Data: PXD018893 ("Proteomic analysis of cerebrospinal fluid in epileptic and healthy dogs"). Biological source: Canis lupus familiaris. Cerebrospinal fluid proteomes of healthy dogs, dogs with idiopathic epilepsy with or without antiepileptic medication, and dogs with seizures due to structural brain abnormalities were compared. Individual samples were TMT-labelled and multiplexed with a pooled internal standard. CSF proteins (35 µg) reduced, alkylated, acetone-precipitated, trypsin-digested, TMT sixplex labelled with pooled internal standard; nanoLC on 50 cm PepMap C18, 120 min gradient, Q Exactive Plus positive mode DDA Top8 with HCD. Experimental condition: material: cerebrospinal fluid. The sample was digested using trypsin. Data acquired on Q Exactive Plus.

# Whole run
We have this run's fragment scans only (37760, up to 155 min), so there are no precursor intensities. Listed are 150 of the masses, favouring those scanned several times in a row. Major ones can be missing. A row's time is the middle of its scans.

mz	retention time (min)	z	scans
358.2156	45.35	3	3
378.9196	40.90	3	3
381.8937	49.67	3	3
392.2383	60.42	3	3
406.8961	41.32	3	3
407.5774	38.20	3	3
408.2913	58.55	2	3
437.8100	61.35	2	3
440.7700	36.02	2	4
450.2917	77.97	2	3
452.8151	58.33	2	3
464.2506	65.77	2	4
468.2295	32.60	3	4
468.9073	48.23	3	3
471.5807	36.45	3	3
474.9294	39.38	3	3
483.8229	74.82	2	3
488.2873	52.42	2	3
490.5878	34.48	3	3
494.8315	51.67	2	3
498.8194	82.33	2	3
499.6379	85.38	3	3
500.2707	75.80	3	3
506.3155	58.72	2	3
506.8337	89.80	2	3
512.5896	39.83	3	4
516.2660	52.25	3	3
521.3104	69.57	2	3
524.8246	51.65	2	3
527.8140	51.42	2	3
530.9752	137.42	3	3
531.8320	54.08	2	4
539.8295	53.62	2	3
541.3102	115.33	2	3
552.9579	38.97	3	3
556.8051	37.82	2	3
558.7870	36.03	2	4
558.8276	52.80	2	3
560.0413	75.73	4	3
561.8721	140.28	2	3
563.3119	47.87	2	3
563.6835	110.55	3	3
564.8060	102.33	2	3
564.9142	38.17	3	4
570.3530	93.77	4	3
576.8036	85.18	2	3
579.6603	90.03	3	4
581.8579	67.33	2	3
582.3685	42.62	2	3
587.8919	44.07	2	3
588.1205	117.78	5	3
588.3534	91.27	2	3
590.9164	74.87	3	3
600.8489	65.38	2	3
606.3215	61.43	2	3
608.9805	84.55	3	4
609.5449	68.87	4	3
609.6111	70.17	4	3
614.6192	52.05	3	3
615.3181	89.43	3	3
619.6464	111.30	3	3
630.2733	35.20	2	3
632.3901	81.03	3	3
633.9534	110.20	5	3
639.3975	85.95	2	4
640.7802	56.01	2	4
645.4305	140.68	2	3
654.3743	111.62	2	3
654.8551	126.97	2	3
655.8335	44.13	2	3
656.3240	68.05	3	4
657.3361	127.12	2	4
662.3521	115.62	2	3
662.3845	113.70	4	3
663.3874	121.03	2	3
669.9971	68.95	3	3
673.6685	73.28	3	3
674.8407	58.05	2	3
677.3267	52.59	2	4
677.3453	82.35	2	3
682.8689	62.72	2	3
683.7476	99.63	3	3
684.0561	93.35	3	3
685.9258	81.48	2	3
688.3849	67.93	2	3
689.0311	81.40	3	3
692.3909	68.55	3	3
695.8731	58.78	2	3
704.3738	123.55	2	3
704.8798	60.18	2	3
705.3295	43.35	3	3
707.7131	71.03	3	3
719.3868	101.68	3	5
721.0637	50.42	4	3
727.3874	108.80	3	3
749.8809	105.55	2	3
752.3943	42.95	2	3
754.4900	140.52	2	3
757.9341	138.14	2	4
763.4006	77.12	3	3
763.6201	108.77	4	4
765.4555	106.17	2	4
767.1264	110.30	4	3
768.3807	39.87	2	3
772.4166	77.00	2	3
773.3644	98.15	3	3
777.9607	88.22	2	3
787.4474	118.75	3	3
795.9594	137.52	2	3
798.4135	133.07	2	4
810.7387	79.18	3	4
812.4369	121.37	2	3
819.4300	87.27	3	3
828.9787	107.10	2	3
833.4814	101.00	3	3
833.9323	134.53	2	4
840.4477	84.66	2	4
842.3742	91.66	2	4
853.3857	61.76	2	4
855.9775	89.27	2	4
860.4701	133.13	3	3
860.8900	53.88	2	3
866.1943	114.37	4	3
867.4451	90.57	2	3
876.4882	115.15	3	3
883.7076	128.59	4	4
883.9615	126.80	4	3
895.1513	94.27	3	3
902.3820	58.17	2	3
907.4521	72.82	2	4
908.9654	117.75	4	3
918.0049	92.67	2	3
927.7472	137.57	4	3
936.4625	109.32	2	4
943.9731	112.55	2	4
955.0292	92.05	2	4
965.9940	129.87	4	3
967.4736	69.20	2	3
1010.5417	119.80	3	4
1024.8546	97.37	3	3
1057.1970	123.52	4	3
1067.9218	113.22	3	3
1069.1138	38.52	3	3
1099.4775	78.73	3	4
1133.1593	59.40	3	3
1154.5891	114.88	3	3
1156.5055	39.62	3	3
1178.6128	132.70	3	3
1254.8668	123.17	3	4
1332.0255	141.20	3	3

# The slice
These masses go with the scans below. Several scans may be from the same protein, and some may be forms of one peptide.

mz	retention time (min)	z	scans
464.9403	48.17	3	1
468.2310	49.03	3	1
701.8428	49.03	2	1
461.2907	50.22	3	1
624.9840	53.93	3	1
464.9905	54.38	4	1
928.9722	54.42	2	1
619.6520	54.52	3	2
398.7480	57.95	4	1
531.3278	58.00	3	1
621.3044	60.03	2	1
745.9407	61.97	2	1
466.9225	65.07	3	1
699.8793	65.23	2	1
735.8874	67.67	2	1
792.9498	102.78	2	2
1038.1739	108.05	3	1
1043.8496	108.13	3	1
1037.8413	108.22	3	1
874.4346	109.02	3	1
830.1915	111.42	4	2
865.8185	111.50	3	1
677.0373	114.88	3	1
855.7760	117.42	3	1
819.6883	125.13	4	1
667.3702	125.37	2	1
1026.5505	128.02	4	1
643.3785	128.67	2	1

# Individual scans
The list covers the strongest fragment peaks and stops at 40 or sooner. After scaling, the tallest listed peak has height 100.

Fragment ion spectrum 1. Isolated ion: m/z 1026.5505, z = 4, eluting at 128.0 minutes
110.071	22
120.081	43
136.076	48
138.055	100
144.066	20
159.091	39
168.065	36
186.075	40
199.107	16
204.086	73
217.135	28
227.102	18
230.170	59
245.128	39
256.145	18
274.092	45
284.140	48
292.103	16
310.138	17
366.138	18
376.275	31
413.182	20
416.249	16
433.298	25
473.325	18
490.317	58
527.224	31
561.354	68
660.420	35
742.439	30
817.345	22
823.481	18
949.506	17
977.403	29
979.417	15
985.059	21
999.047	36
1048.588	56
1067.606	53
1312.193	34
Peptide matches:
  (tmt)-WVNLPEESLLRPAYVVPWQDPWEPFYVAGGK(tmt) isolated at M+2: 85%
Source protein: Beta-1,4-glucuronyltransferase 1 (B4GAT1, A0A8C0SGA3)
Fragment assignments: 120.081: imm(F); 136.076: imm(Y); 159.091: imm(W); 199.107: internal PE-CO; 217.135: internal PF-CO; 227.102: internal PE; 230.170: tag ion; 245.128: internal PF; 256.145: internal PW-CO; 284.140: internal PW; 376.275: y1+; 413.182: internal PWE; 416.249: b1+; 433.298: y2+; 490.317: y3+; 527.224: internal PWQD; 561.354: y4+; 660.420: y5+; 742.439: b4+; 823.481: y6+; 949.506: b14++; 999.047: b15++; 1048.588: b16++; 1067.606: y8+

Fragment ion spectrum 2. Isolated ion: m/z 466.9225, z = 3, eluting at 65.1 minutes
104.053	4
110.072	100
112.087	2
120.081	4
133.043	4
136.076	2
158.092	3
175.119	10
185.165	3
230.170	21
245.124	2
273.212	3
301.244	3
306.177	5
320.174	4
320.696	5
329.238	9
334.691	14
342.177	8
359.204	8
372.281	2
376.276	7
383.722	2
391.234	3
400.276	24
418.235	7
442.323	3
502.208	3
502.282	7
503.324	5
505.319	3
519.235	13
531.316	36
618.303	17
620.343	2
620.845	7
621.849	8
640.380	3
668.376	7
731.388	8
Peptide matches:
  (tmt)-VAMHLVC(cam)PSR: 99%
Source protein: Beta-1,4-glucuronyltransferase 1 (B4GAT1, A0A8C0SGA3)
Fragment assignments: 104.053: imm(M); 110.072: imm(H); 112.087: imm(R-NH3); 133.043: imm(C(cam)); 158.092: y1-NH3+; 175.119: y1+; 230.170: tag ion; 245.124: y2-NH3+; 301.244: a1+; 329.238: b1+; 334.691: b4++; 342.177: y3-NH3+; 359.204: y3+; 372.281: a2+; 391.234: b5++; 400.276: b2+; 502.208: y4-NH3+; 503.324: a3+; 519.235: y4+; 531.316: b3+; 618.303: y5+; 640.380: a4+; 668.376: b4+; 731.388: y6+

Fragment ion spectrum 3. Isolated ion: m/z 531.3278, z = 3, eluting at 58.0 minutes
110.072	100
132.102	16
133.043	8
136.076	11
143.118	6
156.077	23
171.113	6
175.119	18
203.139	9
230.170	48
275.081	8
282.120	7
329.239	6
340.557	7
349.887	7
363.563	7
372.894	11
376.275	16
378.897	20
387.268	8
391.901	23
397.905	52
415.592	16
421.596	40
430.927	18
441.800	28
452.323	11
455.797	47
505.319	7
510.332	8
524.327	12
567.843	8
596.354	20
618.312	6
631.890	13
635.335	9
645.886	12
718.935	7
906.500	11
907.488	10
Peptide matches:
  (tmt)-K(tmt)VSHHSGVVAL: 99%
Source protein: Fibulin-1 (FBLN1, A0A8C0S2L7)
Fragment assignments: 110.072: imm(H); 132.102: y1+; 203.139: y2+; 230.170: tag ion; 282.120: internal HSG; 387.268: b3++; 455.797: b4++; 524.327: b5++; 567.843: b6++; 596.354: b7++; 645.886: b8++

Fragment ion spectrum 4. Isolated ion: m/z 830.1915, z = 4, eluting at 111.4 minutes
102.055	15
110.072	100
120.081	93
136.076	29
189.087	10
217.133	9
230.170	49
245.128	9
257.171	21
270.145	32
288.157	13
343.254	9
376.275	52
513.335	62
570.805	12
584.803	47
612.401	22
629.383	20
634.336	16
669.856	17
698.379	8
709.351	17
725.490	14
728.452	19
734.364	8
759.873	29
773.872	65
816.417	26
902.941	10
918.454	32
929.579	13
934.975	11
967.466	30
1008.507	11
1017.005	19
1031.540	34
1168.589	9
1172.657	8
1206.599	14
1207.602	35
Peptide matches:
  (tmt)-ISQAC(cam)ELHVAGFDFEVLNEGFLVHK(tmt): 99%
Source protein: Beta-1,4-glucuronyltransferase 1 (B4GAT1, A0A8C0SGA3)
Fragment assignments: 102.055: imm(E); 110.072: imm(H); 120.081: imm(F); 230.170: tag ion; 257.171: y2++; 343.254: b1+; 376.275: y1+; 513.335: y2+; 584.803: b8++; 612.401: y3+; 629.383: b4+; 634.336: b9++; 669.856: b10++; 725.490: y4+; 902.941: b14++; 918.454: b6+; 929.579: y6+; 967.466: b15++; 1017.005: b16++; 1031.540: b7+; 1168.589: b8+; 1172.657: y8+

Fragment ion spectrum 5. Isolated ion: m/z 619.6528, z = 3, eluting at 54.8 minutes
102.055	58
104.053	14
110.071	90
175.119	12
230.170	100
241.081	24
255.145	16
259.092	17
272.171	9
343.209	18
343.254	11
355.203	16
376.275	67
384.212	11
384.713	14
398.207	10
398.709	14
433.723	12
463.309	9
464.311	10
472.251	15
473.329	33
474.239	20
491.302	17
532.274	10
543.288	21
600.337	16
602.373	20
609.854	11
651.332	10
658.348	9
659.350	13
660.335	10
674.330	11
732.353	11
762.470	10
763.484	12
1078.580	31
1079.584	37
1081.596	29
Peptide matches:
  (tmt)-LPC(cam)HETQEC(cam)PK(tmt): 98%
Source protein: Fibulin-1 (FBLN1, A0A8C0S2L7)
Fragment assignments: 102.055: imm(E); 110.071: imm(H); 230.170: tag ion; 343.254: b1+; 376.275: y1+; 433.723: b5++; 473.329: y2+; 600.337: b3+

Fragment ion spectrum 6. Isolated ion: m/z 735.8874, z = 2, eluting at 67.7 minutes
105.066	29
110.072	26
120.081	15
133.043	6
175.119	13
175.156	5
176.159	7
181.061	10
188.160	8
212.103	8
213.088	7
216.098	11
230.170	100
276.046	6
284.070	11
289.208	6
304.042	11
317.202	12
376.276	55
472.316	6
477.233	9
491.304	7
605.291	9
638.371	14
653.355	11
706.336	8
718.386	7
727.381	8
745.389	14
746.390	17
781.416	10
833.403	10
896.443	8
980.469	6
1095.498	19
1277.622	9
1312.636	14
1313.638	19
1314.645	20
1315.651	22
Peptide matches:
  (tmt)-SC(cam)QEVFDK(tmt): 99%
Source protein: Beta-1,4-glucuronyltransferase 1 (B4GAT1, A0A8C0SGA3)
Fragment assignments: 120.081: imm(F); 133.043: imm(C(cam)); 230.170: tag ion; 289.208: a1+; 317.202: b1+; 376.276: y1+; 477.233: b2+; 491.304: y2+; 605.291: b3+; 638.371: y3+; 833.403: b5+; 980.469: b6+; 1095.498: b7+

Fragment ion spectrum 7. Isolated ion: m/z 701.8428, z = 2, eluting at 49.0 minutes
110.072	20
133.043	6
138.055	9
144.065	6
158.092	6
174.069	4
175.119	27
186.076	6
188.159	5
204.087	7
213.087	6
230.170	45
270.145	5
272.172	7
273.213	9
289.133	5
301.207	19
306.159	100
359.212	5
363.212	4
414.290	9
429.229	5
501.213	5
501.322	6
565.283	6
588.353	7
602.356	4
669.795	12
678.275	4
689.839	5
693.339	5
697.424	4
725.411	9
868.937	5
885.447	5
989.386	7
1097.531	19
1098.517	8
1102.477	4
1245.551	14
Peptide matches:
  (tmt)-ALSSHC(cam)PDMR: 99%
Source protein: Beta-1,4-glucuronyltransferase 1 (B4GAT1, A0A8C0SGA3)
Fragment assignments: 110.072: imm(H); 133.043: imm(C(cam)); 158.092: y1-NH3+; 175.119: y1+; 213.087: internal PD; 230.170: tag ion; 273.213: a1+; 289.133: y2-NH3+; 301.207: b1+; 306.159: y2+; 363.212: b5++; 414.290: b2+; 501.213: y4-NH3+; 501.322: b3+; 588.353: b4+; 678.275: y5+; 693.339: prec-NH3++; 697.424: a5+; 725.411: b5+; 885.447: b6+; 989.386: y8+; 1097.531: b8+; 1102.477: y9+

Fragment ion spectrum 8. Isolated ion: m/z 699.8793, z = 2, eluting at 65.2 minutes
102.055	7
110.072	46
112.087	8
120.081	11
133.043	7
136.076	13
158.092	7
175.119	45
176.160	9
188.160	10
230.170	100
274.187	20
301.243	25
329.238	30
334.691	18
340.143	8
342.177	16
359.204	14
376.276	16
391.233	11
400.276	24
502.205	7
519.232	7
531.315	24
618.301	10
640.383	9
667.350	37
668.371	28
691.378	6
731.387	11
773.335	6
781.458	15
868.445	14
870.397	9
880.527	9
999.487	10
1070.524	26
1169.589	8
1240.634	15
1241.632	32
Same neutral mass as scan 2, at another charge and at about the same time. Recurring here: that scan's b3+, b4+, b5++, y1+, y3+, y4+, y5+ and y6+.
Peptide matches:
  (tmt)-VAMHLVC(cam)PSR: 99%
Source protein: Beta-1,4-glucuronyltransferase 1 (B4GAT1, A0A8C0SGA3)
Fragment assignments: 110.072: imm(H); 112.087: imm(R-NH3); 133.043: imm(C(cam)); 158.092: y1-NH3+; 175.119: y1+; 230.170: tag ion; 301.243: a1+; 329.238: b1+; 340.143: internal AMH; 342.177: y3-NH3+; 359.204: y3+; 391.233: b5++; 400.276: b2+; 502.205: y4-NH3+; 519.232: y4+; 531.315: b3+; 618.301: y5+; 640.383: a4+; 668.371: b4+; 731.387: y6+; 781.458: b5+; 868.445: y7+; 880.527: b6+; 999.487: y8+; 1070.524: y9+

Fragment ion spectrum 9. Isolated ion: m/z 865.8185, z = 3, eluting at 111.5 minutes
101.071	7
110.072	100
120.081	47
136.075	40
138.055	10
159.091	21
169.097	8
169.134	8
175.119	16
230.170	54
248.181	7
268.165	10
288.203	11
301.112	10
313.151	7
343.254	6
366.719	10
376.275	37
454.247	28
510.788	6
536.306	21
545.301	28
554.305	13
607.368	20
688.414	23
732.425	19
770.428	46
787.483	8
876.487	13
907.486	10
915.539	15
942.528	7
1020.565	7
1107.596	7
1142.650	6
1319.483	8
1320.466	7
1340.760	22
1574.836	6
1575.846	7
Peptide matches:
  (tmt)-ITYYHLSFPTNIQVPAVVFR isolated at M+1: 99%
Source protein: Fibulin-1 (FBLN1, A0A8C0S2L7)
Fragment assignments: 101.071: imm(Q); 110.072: imm(H); 120.081: imm(F); 136.075: imm(Y); 169.097: internal PA; 175.119: y1+; 230.170: tag ion; 268.165: internal VPA; 313.151: internal PTN; 343.254: b1+; 454.247: b5++; 510.788: b6++; 545.301: b7-H2O++; 554.305: b7++; 607.368: b3+; 688.414: y6+; 770.428: b4+; 787.483: y7+; 907.486: b5+; 915.539: y8+; 1020.565: b6+; 1107.596: b7+; 1340.760: y12+

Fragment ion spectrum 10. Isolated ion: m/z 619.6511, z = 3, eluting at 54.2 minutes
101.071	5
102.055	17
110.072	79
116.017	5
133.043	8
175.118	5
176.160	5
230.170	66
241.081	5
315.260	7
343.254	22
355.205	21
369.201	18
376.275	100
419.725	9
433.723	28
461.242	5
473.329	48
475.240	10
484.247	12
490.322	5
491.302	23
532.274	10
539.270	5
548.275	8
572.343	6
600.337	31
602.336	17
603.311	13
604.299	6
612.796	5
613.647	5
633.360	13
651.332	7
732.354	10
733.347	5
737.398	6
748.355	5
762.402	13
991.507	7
Same precursor as scan 5. Shared peaks include scan 5's b1+, b3+, b5++, y1+ and y2+.
Peptide matches:
  (tmt)-LPC(cam)HETQEC(cam)PK(tmt): 99%
Source protein: Fibulin-1 (FBLN1, A0A8C0S2L7)
Fragment assignments: 101.071: imm(Q); 102.055: imm(E); 110.072: imm(H); 133.043: imm(C(cam)); 230.170: tag ion; 315.260: a1+; 343.254: b1+; 369.201: b4++; 376.275: y1+; 433.723: b5++; 473.329: y2+; 475.240: b6-H2O++; 484.247: b6++; 539.270: b7-H2O++; 548.275: b7++; 572.343: a3+; 600.337: b3+; 612.796: b8++; 613.647: prec-H2O+++; 633.360: y3+; 737.398: b4+; 762.402: y4+; 991.507: y6+

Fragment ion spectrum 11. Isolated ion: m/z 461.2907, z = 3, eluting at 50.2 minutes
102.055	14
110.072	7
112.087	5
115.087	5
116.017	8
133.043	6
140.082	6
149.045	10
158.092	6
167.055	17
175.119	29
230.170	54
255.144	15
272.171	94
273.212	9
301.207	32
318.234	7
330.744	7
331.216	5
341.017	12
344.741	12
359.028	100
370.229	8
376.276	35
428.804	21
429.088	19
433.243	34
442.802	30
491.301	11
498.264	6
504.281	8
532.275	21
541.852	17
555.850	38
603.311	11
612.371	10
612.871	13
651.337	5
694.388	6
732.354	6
Peptide matches:
  (tmt)-TK(tmt)PVPEPR: 98%
Source protein: Fibulin-1 (FBLN1, A0A8C0S2L7)
Fragment assignments: 102.055: imm(E); 112.087: imm(R-NH3); 158.092: y1-NH3+; 175.119: y1+; 230.170: tag ion; 255.144: y2-NH3+; 272.171: y2+; 331.216: b1+; 344.741: b2++; 442.802: b4++; 498.264: y4+; 555.850: b6++; 694.388: y6+

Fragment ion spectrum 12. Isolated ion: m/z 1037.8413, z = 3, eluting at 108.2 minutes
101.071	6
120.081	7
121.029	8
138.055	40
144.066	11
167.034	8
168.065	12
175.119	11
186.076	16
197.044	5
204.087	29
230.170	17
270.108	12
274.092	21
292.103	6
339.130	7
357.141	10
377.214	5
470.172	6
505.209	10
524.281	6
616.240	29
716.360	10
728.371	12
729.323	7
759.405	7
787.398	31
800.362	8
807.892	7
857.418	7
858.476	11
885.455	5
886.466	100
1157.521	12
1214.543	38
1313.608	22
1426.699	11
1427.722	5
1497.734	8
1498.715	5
Peptide matches:
  (tmt)-MGPSNAVPGDSMQLAIVGGNEEGFFTTR: 90%
Source protein: Fibulin-1 (FBLN1, A0A8C0S2L7)
Fragment assignments: 101.071: imm(Q); 120.081: imm(F); 175.119: y1+; 230.170: tag ion; 270.108: internal PGD; 357.141: internal PGDS; 377.214: y3+; 524.281: y4+; 616.240: internal PGDSMQ; 716.360: b5+; 728.371: y6+; 759.405: a6+; 787.398: b6+; 857.418: y7+; 858.476: a7+; 886.466: b7+; 1157.521: y10+; 1214.543: y11+; 1313.608: y12+; 1426.699: y13+; 1497.734: y14+

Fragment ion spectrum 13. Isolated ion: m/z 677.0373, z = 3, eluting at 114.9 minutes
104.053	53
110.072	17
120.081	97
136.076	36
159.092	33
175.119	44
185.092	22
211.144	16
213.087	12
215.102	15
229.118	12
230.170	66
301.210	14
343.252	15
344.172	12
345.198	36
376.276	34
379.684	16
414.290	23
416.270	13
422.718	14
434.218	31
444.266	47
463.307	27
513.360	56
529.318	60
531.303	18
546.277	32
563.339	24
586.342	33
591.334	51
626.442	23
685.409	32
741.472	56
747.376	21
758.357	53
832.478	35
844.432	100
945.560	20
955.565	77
Peptide matches:
  (tmt)-ALVIDVDMVPSEGLWR: 99%
Source protein: Beta-1,4-glucuronyltransferase 1 (B4GAT1, A0A8C0SGA3)
Fragment assignments: 104.053: imm(M); 159.092: imm(W); 175.119: y1+; 230.170: tag ion; 301.210: b1+; 344.172: y2-NH3+; 414.290: b2+; 422.718: y7++; 513.360: b3+; 531.303: y4+; 626.442: b4+; 741.472: b5+; 747.376: y6+; 844.432: y7+; 955.565: b7+

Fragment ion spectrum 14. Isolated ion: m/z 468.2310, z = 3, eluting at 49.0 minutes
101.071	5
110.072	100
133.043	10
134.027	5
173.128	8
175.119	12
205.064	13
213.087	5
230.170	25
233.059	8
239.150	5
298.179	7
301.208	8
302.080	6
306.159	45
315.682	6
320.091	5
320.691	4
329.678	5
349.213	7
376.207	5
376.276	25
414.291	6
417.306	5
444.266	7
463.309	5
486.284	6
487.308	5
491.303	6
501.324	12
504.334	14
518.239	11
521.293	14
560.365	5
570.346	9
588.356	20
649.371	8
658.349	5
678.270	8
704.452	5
Same neutral mass as scan 7, at another charge and at about the same time. The peaks in common include scan 7's b1+, b2+, b3+, b4+, y1+, y2+ and y5+.
Peptide matches:
  (tmt)-ALSSHC(cam)PDMR: 99%
Source protein: Beta-1,4-glucuronyltransferase 1 (B4GAT1, A0A8C0SGA3)
Fragment assignments: 110.072: imm(H); 133.043: imm(C(cam)); 175.119: y1+; 213.087: internal PD; 230.170: tag ion; 301.208: b1+; 306.159: y2+; 414.291: b2+; 501.324: b3+; 518.239: y4+; 560.365: a4+; 570.346: b4-H2O+; 588.356: b4+; 678.270: y5+

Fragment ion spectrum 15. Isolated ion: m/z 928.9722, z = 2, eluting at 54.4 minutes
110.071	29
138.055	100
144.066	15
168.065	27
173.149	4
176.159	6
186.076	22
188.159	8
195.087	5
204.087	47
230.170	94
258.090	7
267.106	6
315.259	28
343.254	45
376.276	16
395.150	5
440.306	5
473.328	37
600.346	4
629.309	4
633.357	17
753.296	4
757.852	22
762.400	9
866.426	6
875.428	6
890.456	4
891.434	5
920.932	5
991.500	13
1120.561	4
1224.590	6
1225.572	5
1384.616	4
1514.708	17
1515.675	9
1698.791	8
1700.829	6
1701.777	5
Same neutral mass as scan 10, at another charge and at about the same time. The peaks in common include that scan's b1+, b3+, y1+, y2+, y3+, y4+ and y6+.
Peptide matches:
  (tmt)-LPC(cam)HETQEC(cam)PK(tmt): 99%
Source protein: Fibulin-1 (FBLN1, A0A8C0S2L7)
Fragment assignments: 110.071: imm(H); 230.170: tag ion; 258.090: internal PC(cam); 315.259: a1+; 343.254: b1+; 376.276: y1+; 395.150: internal PC(cam)H; 440.306: b2+; 473.328: y2+; 600.346: b3+; 629.309: y8++; 633.357: y3+; 753.296: internal PC(cam)HETQ; 757.852: y10++; 762.400: y4+; 866.426: b5+; 890.456: y5+; 991.500: y6+; 1120.561: y7+; 1224.590: b8+; 1384.616: b9+; 1514.708: y10+

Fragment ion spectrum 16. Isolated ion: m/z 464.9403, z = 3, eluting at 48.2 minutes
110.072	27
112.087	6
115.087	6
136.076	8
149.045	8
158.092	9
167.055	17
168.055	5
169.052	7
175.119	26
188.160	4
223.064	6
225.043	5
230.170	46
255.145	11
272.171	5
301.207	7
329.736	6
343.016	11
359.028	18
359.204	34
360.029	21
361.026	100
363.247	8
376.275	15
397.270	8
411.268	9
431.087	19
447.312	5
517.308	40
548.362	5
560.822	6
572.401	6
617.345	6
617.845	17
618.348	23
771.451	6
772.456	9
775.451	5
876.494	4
Peptide matches:
  (tmt)-AK(tmt)YPDSPR isolated at M+1: 99%
Source protein: Beta-1,4-glucuronyltransferase 1 (B4GAT1, A0A8C0SGA3)
Fragment assignments: 112.087: imm(R-NH3); 136.076: imm(Y); 158.092: y1-NH3+; 175.119: y1+; 230.170: tag ion; 255.145: y2-NH3+; 272.171: y2+; 301.207: b1+; 329.736: b2++; 359.204: y3+; 411.268: b3++; 517.308: b5++; 560.822: b6++

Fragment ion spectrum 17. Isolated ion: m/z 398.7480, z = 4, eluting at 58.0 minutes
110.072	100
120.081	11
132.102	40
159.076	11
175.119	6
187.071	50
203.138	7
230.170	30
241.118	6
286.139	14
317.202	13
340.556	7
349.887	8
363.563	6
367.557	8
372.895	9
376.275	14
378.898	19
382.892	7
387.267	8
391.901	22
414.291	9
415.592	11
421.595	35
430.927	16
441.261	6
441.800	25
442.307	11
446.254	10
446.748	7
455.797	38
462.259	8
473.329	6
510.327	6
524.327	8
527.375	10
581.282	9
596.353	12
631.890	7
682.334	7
Same neutral mass as scan 3, in a different charge state and at about the same time. The peaks in common include scan 3's b3++, b4++, b5++, b7++, y1+ and y2+.
Peptide matches:
  (tmt)-K(tmt)VSHHSGVVAL: 99%
Source protein: Fibulin-1 (FBLN1, A0A8C0S2L7)
Fragment assignments: 110.072: imm(H); 132.102: y1+; 203.138: y2+; 230.170: tag ion; 349.887: b5+++; 378.898: b6+++; 387.267: b3++; 430.927: b8+++; 455.797: b4++; 524.327: b5++; 596.353: b7++

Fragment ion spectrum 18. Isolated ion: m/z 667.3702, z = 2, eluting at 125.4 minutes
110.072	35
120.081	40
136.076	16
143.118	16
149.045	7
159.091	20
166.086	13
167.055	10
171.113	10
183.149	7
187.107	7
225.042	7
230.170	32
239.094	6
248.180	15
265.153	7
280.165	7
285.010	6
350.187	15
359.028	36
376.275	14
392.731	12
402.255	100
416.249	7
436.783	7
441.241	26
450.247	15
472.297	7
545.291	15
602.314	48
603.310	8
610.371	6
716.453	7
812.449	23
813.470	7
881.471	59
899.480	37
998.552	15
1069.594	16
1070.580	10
Peptide matches:
  (tmt)-WEGPLSVAVF: 99%
Source protein: Beta-1,4-glucuronyltransferase 1 (B4GAT1, A0A8C0SGA3)
Fragment assignments: 120.081: imm(F); 159.091: imm(W); 166.086: y1+; 230.170: tag ion; 265.153: y2+; 416.249: b1+; 545.291: b2+; 602.314: b3+; 812.449: b5+; 881.471: b6-H2O+; 899.480: b6+; 998.552: b7+; 1069.594: b8+

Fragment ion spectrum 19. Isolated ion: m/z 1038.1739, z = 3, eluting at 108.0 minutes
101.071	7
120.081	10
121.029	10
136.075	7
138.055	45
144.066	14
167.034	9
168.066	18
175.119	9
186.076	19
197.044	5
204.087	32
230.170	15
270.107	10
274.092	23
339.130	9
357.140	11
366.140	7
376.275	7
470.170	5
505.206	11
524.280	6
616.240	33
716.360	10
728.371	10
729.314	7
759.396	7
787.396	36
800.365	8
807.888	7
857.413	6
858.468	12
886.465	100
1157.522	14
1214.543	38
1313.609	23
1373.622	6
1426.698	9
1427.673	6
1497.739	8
Peptide matches:
  (tmt)-MGPSNAVPGDSMQLAIVGGNEEGFFTTR isolated at M+1: 90%
Source protein: Fibulin-1 (FBLN1, A0A8C0S2L7)
Fragment assignments: 101.071: imm(Q); 120.081: imm(F); 175.119: y1+; 230.170: tag ion; 270.107: internal PGD; 357.140: internal PGDS; 524.280: y4+; 616.240: internal PGDSMQ; 716.360: b5+; 728.371: y6+; 759.396: a6+; 787.396: b6+; 857.413: y7+; 858.468: a7+; 886.465: b7+; 1157.522: y10+; 1214.543: y11+; 1313.609: y12+; 1426.698: y13+; 1497.739: y14+

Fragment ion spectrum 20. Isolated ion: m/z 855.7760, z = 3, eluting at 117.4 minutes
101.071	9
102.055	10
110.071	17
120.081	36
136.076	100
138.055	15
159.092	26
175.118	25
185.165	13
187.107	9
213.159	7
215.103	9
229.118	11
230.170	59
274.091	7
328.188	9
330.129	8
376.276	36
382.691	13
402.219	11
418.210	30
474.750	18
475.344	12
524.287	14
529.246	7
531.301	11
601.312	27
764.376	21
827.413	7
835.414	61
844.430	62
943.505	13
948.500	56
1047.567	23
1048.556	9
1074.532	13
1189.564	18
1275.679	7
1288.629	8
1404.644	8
Peptide matches:
  (tmt)-EGANYALVIDVDMVPSEGLWR isolated at M+2: 99%
Source protein: Beta-1,4-glucuronyltransferase 1 (B4GAT1, A0A8C0SGA3)
Fragment assignments: 102.055: imm(E); 136.076: imm(Y); 159.092: imm(W); 175.118: y1+; 185.165: internal LV-CO; 187.107: internal DV-CO; 213.159: internal LV; 215.103: internal DV; 229.118: internal ID; 230.170: tag ion; 328.188: internal VID; 330.129: internal DVD; 531.301: y4+; 601.312: b4+; 764.376: b5+; 827.413: y7-NH3+; 835.414: b6+; 844.430: y7+; 943.505: y8+; 948.500: b7+; 1047.567: b8+; 1074.532: y9+; 1189.564: y10+; 1275.679: b10+; 1288.629: y11+

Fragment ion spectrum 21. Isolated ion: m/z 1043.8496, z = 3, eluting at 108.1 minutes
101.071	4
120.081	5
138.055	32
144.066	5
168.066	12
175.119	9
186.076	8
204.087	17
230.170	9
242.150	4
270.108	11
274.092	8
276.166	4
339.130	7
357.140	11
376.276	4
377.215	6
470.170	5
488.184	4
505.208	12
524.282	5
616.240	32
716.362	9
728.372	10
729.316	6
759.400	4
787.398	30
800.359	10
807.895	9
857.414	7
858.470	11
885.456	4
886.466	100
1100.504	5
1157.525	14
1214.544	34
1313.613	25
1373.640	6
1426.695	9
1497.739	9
Peptide matches:
  (tmt)-MGPSNAVP(ox)GDSMQLAIVGGNEEGFFTTR isolated at M+2: 70%
  (tmt)-MGPSNAVPGDSM(ox)QLAIVGGNEEGFFTTR isolated at M+2: 20%
Too few site-determining ions to place the modification firmly.
Source protein: Fibulin-1 (FBLN1, A0A8C0S2L7)
Fragment assignments, taking the likeliest candidate: 101.071: imm(Q); 120.081: imm(F); 175.119: y1+; 230.170: tag ion; 242.150: internal QL; 276.166: y2+; 377.215: y3+; 524.282: y4+; 716.362: b5+; 728.372: y6+; 759.400: a6+; 787.398: b6+; 857.414: y7+; 858.470: a7+; 886.466: b7+; 1100.504: y9+; 1157.525: y10+; 1214.544: y11+; 1313.613: y12+; 1426.695: y13+; 1497.739: y14+

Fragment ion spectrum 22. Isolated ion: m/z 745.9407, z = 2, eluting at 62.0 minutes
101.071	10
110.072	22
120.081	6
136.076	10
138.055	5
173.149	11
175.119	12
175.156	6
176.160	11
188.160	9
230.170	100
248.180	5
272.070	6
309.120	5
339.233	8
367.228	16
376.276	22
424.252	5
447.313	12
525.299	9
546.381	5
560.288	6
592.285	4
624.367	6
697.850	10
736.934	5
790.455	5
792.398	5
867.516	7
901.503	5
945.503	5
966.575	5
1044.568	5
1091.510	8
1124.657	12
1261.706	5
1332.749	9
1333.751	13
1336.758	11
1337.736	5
Peptide matches:
  (tmt)-HGTVSSFVAK(tmt): 99%
Source protein: Fibulin-1 (FBLN1, A0A8C0S2L7)
Fragment assignments: 110.072: imm(H); 120.081: imm(F); 230.170: tag ion; 339.233: a1+; 367.228: b1+; 376.276: y1+; 424.252: b2+; 447.313: y2+; 525.299: b3+; 546.381: y3+; 624.367: b4+; 736.934: prec-H2O++; 867.516: y6+; 945.503: b7+; 966.575: y7+; 1044.568: b8+; 1124.657: y9+

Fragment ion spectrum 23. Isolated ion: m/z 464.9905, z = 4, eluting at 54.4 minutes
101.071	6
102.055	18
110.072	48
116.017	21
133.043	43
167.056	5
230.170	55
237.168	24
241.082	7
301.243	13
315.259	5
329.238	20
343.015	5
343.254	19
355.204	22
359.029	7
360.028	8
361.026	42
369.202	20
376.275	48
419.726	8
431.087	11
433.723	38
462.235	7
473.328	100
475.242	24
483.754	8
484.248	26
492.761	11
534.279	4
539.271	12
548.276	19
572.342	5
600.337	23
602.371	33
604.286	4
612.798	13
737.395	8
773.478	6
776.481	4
The same neutral mass as scan 10, in a different charge state and at about the same time. The peaks in common include scan 10's b4+, b4++, b5++, b6++, b7++, b8++, y1+ and y2+.
Peptide matches:
  (tmt)-LPC(cam)HETQEC(cam)PK(tmt): 99%
Source protein: Fibulin-1 (FBLN1, A0A8C0S2L7)
Fragment assignments: 101.071: imm(Q); 102.055: imm(E); 110.072: imm(H); 133.043: imm(C(cam)); 230.170: tag ion; 237.168: y2++; 315.259: a1+; 343.254: b1+; 369.202: b4++; 376.275: y1+; 433.723: b5++; 473.328: y2+; 475.242: b6-H2O++; 484.248: b6++; 539.271: b7-H2O++; 548.276: b7++; 572.342: a3+; 600.337: b3+; 604.286: b8-NH3++; 612.798: b8++; 737.395: b4+

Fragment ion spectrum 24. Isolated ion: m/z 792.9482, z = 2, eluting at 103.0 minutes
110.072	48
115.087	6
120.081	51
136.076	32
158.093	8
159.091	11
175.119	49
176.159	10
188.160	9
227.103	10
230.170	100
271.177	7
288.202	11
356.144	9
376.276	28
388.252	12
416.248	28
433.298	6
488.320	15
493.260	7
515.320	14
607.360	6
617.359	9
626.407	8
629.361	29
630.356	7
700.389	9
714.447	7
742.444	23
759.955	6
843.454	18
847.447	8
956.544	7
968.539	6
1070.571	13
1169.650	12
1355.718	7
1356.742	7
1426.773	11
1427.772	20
Peptide matches:
  (tmt)-WVNLPEESLLR: 99%
Source protein: Beta-1,4-glucuronyltransferase 1 (B4GAT1, A0A8C0SGA3)
Fragment assignments: 158.093: y1-NH3+; 159.091: imm(W); 175.119: y1+; 230.170: tag ion; 271.177: y2-NH3+; 288.202: y2+; 356.144: internal PEE; 388.252: a1+; 416.248: b1+; 488.320: y4+; 515.320: b2+; 617.359: y5+; 629.361: b3+; 714.447: a4+; 742.444: b4+; 843.454: y7+; 956.544: y8+; 968.539: b6+; 1070.571: y9+; 1169.650: y10+

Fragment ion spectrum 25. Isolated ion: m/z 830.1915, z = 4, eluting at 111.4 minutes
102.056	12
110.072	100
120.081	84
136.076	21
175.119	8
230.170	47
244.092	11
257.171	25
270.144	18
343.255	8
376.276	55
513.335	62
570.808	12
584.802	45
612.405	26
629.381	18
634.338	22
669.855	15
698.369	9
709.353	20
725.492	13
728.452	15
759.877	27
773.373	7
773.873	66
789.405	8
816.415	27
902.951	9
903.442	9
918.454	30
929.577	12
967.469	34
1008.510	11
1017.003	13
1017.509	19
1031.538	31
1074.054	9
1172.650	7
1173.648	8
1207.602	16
Same precursor as scan 4 and at about the same time. Shared peaks include that scan's b15++, b16++, y1+, y2+, y2++, y3+, y4+ and y6+.
Peptide matches:
  (tmt)-ISQAC(cam)ELHVAGFDFEVLNEGFLVHK(tmt): 99%
Source protein: Beta-1,4-glucuronyltransferase 1 (B4GAT1, A0A8C0SGA3)
Fragment assignments: 102.056: imm(E); 110.072: imm(H); 120.081: imm(F); 230.170: tag ion; 244.092: internal NE; 257.171: y2++; 343.255: b1+; 376.276: y1+; 513.335: y2+; 584.802: b8++; 612.405: y3+; 629.381: b4+; 634.338: b9++; 669.855: b10++; 698.369: b11++; 725.492: y4+; 789.405: b5+; 902.951: b14++; 918.454: b6+; 929.577: y6+; 967.469: b15++; 1017.003: b16++; 1017.509: b16++ M+1; 1031.538: b7+

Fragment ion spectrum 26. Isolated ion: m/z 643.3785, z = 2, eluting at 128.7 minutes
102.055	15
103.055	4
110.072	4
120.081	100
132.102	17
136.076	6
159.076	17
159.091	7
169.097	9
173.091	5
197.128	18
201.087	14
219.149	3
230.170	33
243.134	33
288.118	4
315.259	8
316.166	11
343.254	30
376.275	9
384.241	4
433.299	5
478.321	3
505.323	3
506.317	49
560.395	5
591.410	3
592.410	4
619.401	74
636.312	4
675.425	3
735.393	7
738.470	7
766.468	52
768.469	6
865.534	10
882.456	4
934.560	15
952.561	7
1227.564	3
Peptide matches:
  (tmt)-LYIFVSAEL isolated at M+2: 99%
Source protein: Fibulin-1 (FBLN1, A0A8C0S2L7)
Fragment assignments: 102.055: imm(E); 120.081: imm(F); 132.102: y1+; 136.076: imm(Y); 159.076: internal SA; 173.091: internal AE-CO; 201.087: internal AE; 230.170: tag ion; 243.134: y2-H2O+; 288.118: internal SAE; 315.259: a1+; 343.254: b1+; 478.321: a2+; 506.317: b2+; 591.410: a3+; 592.410: a3+ M+1; 619.401: b3+; 738.470: a4+; 766.468: b4+; 865.534: b5+; 934.560: b6-H2O+; 952.561: b6+

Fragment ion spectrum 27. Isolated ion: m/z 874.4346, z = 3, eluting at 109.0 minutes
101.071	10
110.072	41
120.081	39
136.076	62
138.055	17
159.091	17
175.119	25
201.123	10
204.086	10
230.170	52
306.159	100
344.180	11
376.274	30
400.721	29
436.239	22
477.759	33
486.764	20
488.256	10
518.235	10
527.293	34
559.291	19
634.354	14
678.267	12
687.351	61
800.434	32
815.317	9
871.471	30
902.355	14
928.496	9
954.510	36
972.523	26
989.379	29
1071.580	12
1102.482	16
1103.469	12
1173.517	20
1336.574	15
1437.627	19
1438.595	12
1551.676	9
Relative to scan 14, this peptide measures about 1218.61 Da heavier. Recurring here: that scan's y1+, y2+, y4+ and y5+.
Peptide matches:
  (tmt)-EEAQLATVLTYALSSHC(cam)PDMR: 99%
Source protein: Beta-1,4-glucuronyltransferase 1 (B4GAT1, A0A8C0SGA3)
Fragment assignments: 101.071: imm(Q); 110.072: imm(H); 136.076: imm(Y); 175.119: y1+; 201.123: internal TV; 230.170: tag ion; 306.159: y2+; 488.256: b2+; 518.235: y4+; 559.291: b3+; 678.267: y5+; 687.351: b4+; 800.434: b5+; 815.317: y6+; 871.471: b6+; 902.355: y7+; 954.510: b7-H2O+; 972.523: b7+; 989.379: y8+; 1071.580: b8+; 1102.482: y9+; 1173.517: y10+; 1336.574: y11+; 1437.627: y12+

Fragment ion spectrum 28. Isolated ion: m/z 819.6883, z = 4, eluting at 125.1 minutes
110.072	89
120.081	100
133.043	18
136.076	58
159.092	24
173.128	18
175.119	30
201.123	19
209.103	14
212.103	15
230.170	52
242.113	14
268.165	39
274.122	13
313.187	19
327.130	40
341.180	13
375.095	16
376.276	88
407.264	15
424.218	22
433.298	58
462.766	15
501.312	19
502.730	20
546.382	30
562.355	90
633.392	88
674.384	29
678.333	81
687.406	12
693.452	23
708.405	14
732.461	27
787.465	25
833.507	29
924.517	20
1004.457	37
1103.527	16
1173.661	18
Peptide matches:
  (tmt)-TTMDPNDVILATHASVDNLLHLSGLLER isolated at M+1: 85%
Source protein: Beta-1,4-glucuronyltransferase 1 (B4GAT1, A0A8C0SGA3)
Fragment assignments: 110.072: imm(H); 175.119: y1+; 230.170: tag ion; 327.130: internal DPN; 462.766: y8++; 674.384: y6+; 678.333: b4+; 787.465: y7+; 924.517: y8+; 1004.457: b7+; 1103.527: b8+

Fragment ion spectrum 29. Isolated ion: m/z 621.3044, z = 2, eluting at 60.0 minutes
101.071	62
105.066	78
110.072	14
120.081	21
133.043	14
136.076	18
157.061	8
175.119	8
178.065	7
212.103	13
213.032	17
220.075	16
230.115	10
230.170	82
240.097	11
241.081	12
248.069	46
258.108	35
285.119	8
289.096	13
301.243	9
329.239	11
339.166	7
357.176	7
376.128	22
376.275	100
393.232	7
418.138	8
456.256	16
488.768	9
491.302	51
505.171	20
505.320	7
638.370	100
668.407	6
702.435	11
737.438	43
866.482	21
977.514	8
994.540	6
Against scan 6, the neutral mass is about 229.17 Da lighter. Recurring here: scan 6's y1+, y2+ and y3+. Shifted by that mass: scan 6's b2+ to 248.069, b3+ to 376.128.
Peptide matches:
  SC(cam)QEVFDK(tmt): 99%
Source protein: Beta-1,4-glucuronyltransferase 1 (B4GAT1, A0A8C0SGA3)
Fragment assignments: 101.071: imm(Q); 120.081: imm(F); 133.043: imm(C(cam)); 220.075: a2+; 230.115: internal QE-CO; 230.170: tag ion; 240.097: internal QE-H2O; 248.069: b2+; 258.108: internal QE; 289.096: internal C(cam)Q; 339.166: internal QEV-H2O; 357.176: internal QEV; 376.128: b3+; 376.275: y1+; 418.138: internal C(cam)QE; 488.768: y6-H2O++; 491.302: y2+; 505.171: b4+; 638.370: y3+; 737.438: y4+; 866.482: y5+; 977.514: y6-NH3+; 994.540: y6+

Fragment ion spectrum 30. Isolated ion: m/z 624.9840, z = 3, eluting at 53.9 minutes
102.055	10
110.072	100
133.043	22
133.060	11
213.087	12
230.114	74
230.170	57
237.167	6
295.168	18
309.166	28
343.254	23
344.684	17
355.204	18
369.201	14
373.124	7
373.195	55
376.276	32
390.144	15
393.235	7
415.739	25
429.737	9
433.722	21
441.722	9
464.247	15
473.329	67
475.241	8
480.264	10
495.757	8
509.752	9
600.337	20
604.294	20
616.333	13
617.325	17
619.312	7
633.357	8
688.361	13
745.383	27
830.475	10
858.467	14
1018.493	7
Peptide matches:
  (tmt)-LPC(cam)H(ox)ETQEC(cam)PK(tmt): 30%
  (tmt)-LP(ox)C(cam)HETQEC(cam)PK(tmt): 15%
Too few site-determining ions to place the modification firmly.
Source protein: Fibulin-1 (FBLN1, A0A8C0S2L7), if the peptide is right
Fragment assignments, taking the likeliest candidate: 102.055: imm(E); 110.072: imm(H); 133.043: imm(C(cam)); 230.114: internal TQ; 230.170: tag ion; 237.167: y2++; 343.254: b1+; 373.195: y4-NH3++; 376.276: y1+; 441.722: b5++; 473.329: y2+; 600.337: b3+; 616.333: y3-NH3+; 619.312: prec-NH3+++; 633.357: y3+

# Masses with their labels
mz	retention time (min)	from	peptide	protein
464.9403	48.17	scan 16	(tmt)-AK(tmt)YPDSPR isolated at M+1	B4GAT1
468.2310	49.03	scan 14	(tmt)-ALSSHC(cam)PDMR	B4GAT1
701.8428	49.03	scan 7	(tmt)-ALSSHC(cam)PDMR	B4GAT1
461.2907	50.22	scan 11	(tmt)-TK(tmt)PVPEPR	FBLN1
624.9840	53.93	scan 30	(tmt)-LPC(cam)H(ox)ETQEC(cam)PK(tmt) (only a guess)	FBLN1, if the peptide is right
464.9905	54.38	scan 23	(tmt)-LPC(cam)HETQEC(cam)PK(tmt)	FBLN1
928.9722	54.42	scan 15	(tmt)-LPC(cam)HETQEC(cam)PK(tmt)	FBLN1
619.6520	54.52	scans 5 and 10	(tmt)-LPC(cam)HETQEC(cam)PK(tmt)	FBLN1
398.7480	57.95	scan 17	(tmt)-K(tmt)VSHHSGVVAL	FBLN1
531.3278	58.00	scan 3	(tmt)-K(tmt)VSHHSGVVAL	FBLN1
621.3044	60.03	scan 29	SC(cam)QEVFDK(tmt)	B4GAT1
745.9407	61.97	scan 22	(tmt)-HGTVSSFVAK(tmt)	FBLN1
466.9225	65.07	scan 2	(tmt)-VAMHLVC(cam)PSR	B4GAT1
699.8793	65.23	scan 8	(tmt)-VAMHLVC(cam)PSR	B4GAT1
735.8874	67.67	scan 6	(tmt)-SC(cam)QEVFDK(tmt)	B4GAT1
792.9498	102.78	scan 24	(tmt)-WVNLPEESLLR	B4GAT1
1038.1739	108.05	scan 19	(tmt)-MGPSNAVPGDSMQLAIVGGNEEGFFTTR isolated at M+1	FBLN1
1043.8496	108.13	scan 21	(tmt)-MGPSNAVP(ox)GDSMQLAIVGGNEEGFFTTR isolated at M+2 (site uncertain)	FBLN1
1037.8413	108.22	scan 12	(tmt)-MGPSNAVPGDSMQLAIVGGNEEGFFTTR	FBLN1
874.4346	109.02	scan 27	(tmt)-EEAQLATVLTYALSSHC(cam)PDMR	B4GAT1
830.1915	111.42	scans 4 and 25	(tmt)-ISQAC(cam)ELHVAGFDFEVLNEGFLVHK(tmt)	B4GAT1
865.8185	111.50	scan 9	(tmt)-ITYYHLSFPTNIQVPAVVFR isolated at M+1	FBLN1
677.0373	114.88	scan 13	(tmt)-ALVIDVDMVPSEGLWR	B4GAT1
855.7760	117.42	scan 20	(tmt)-EGANYALVIDVDMVPSEGLWR isolated at M+2	B4GAT1
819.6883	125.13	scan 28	(tmt)-TTMDPNDVILATHASVDNLLHLSGLLER isolated at M+1	B4GAT1
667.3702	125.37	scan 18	(tmt)-WEGPLSVAVF	B4GAT1
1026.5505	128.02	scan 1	(tmt)-WVNLPEESLLRPAYVVPWQDPWEPFYVAGGK(tmt) isolated at M+2	B4GAT1
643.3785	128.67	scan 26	(tmt)-LYIFVSAEL isolated at M+2	FBLN1

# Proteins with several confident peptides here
- Scans 1, 2, 4, 6, 7, 8, 13, 14, 16, 18, 20, 24, 25, 27, 28 and 29: 12 peptides of Beta-1,4-glucuronyltransferase 1 (B4GAT1, A0A8C0SGA3). These scans cover residues 305-342, 347-367, 370-379, 398-405, 435-455, 521-551, 567-591 and 623-630 of its 632 residues.
- Scans 3, 5, 9, 10, 11, 12, 15, 17, 19, 21, 22, 23 and 26: 7 peptides of Fibulin-1 (FBLN1, A0A8C0S2L7). These scans cover residues 625-635, 640-706 and 719-737 of its 737 residues. Scan 30 may belong here too.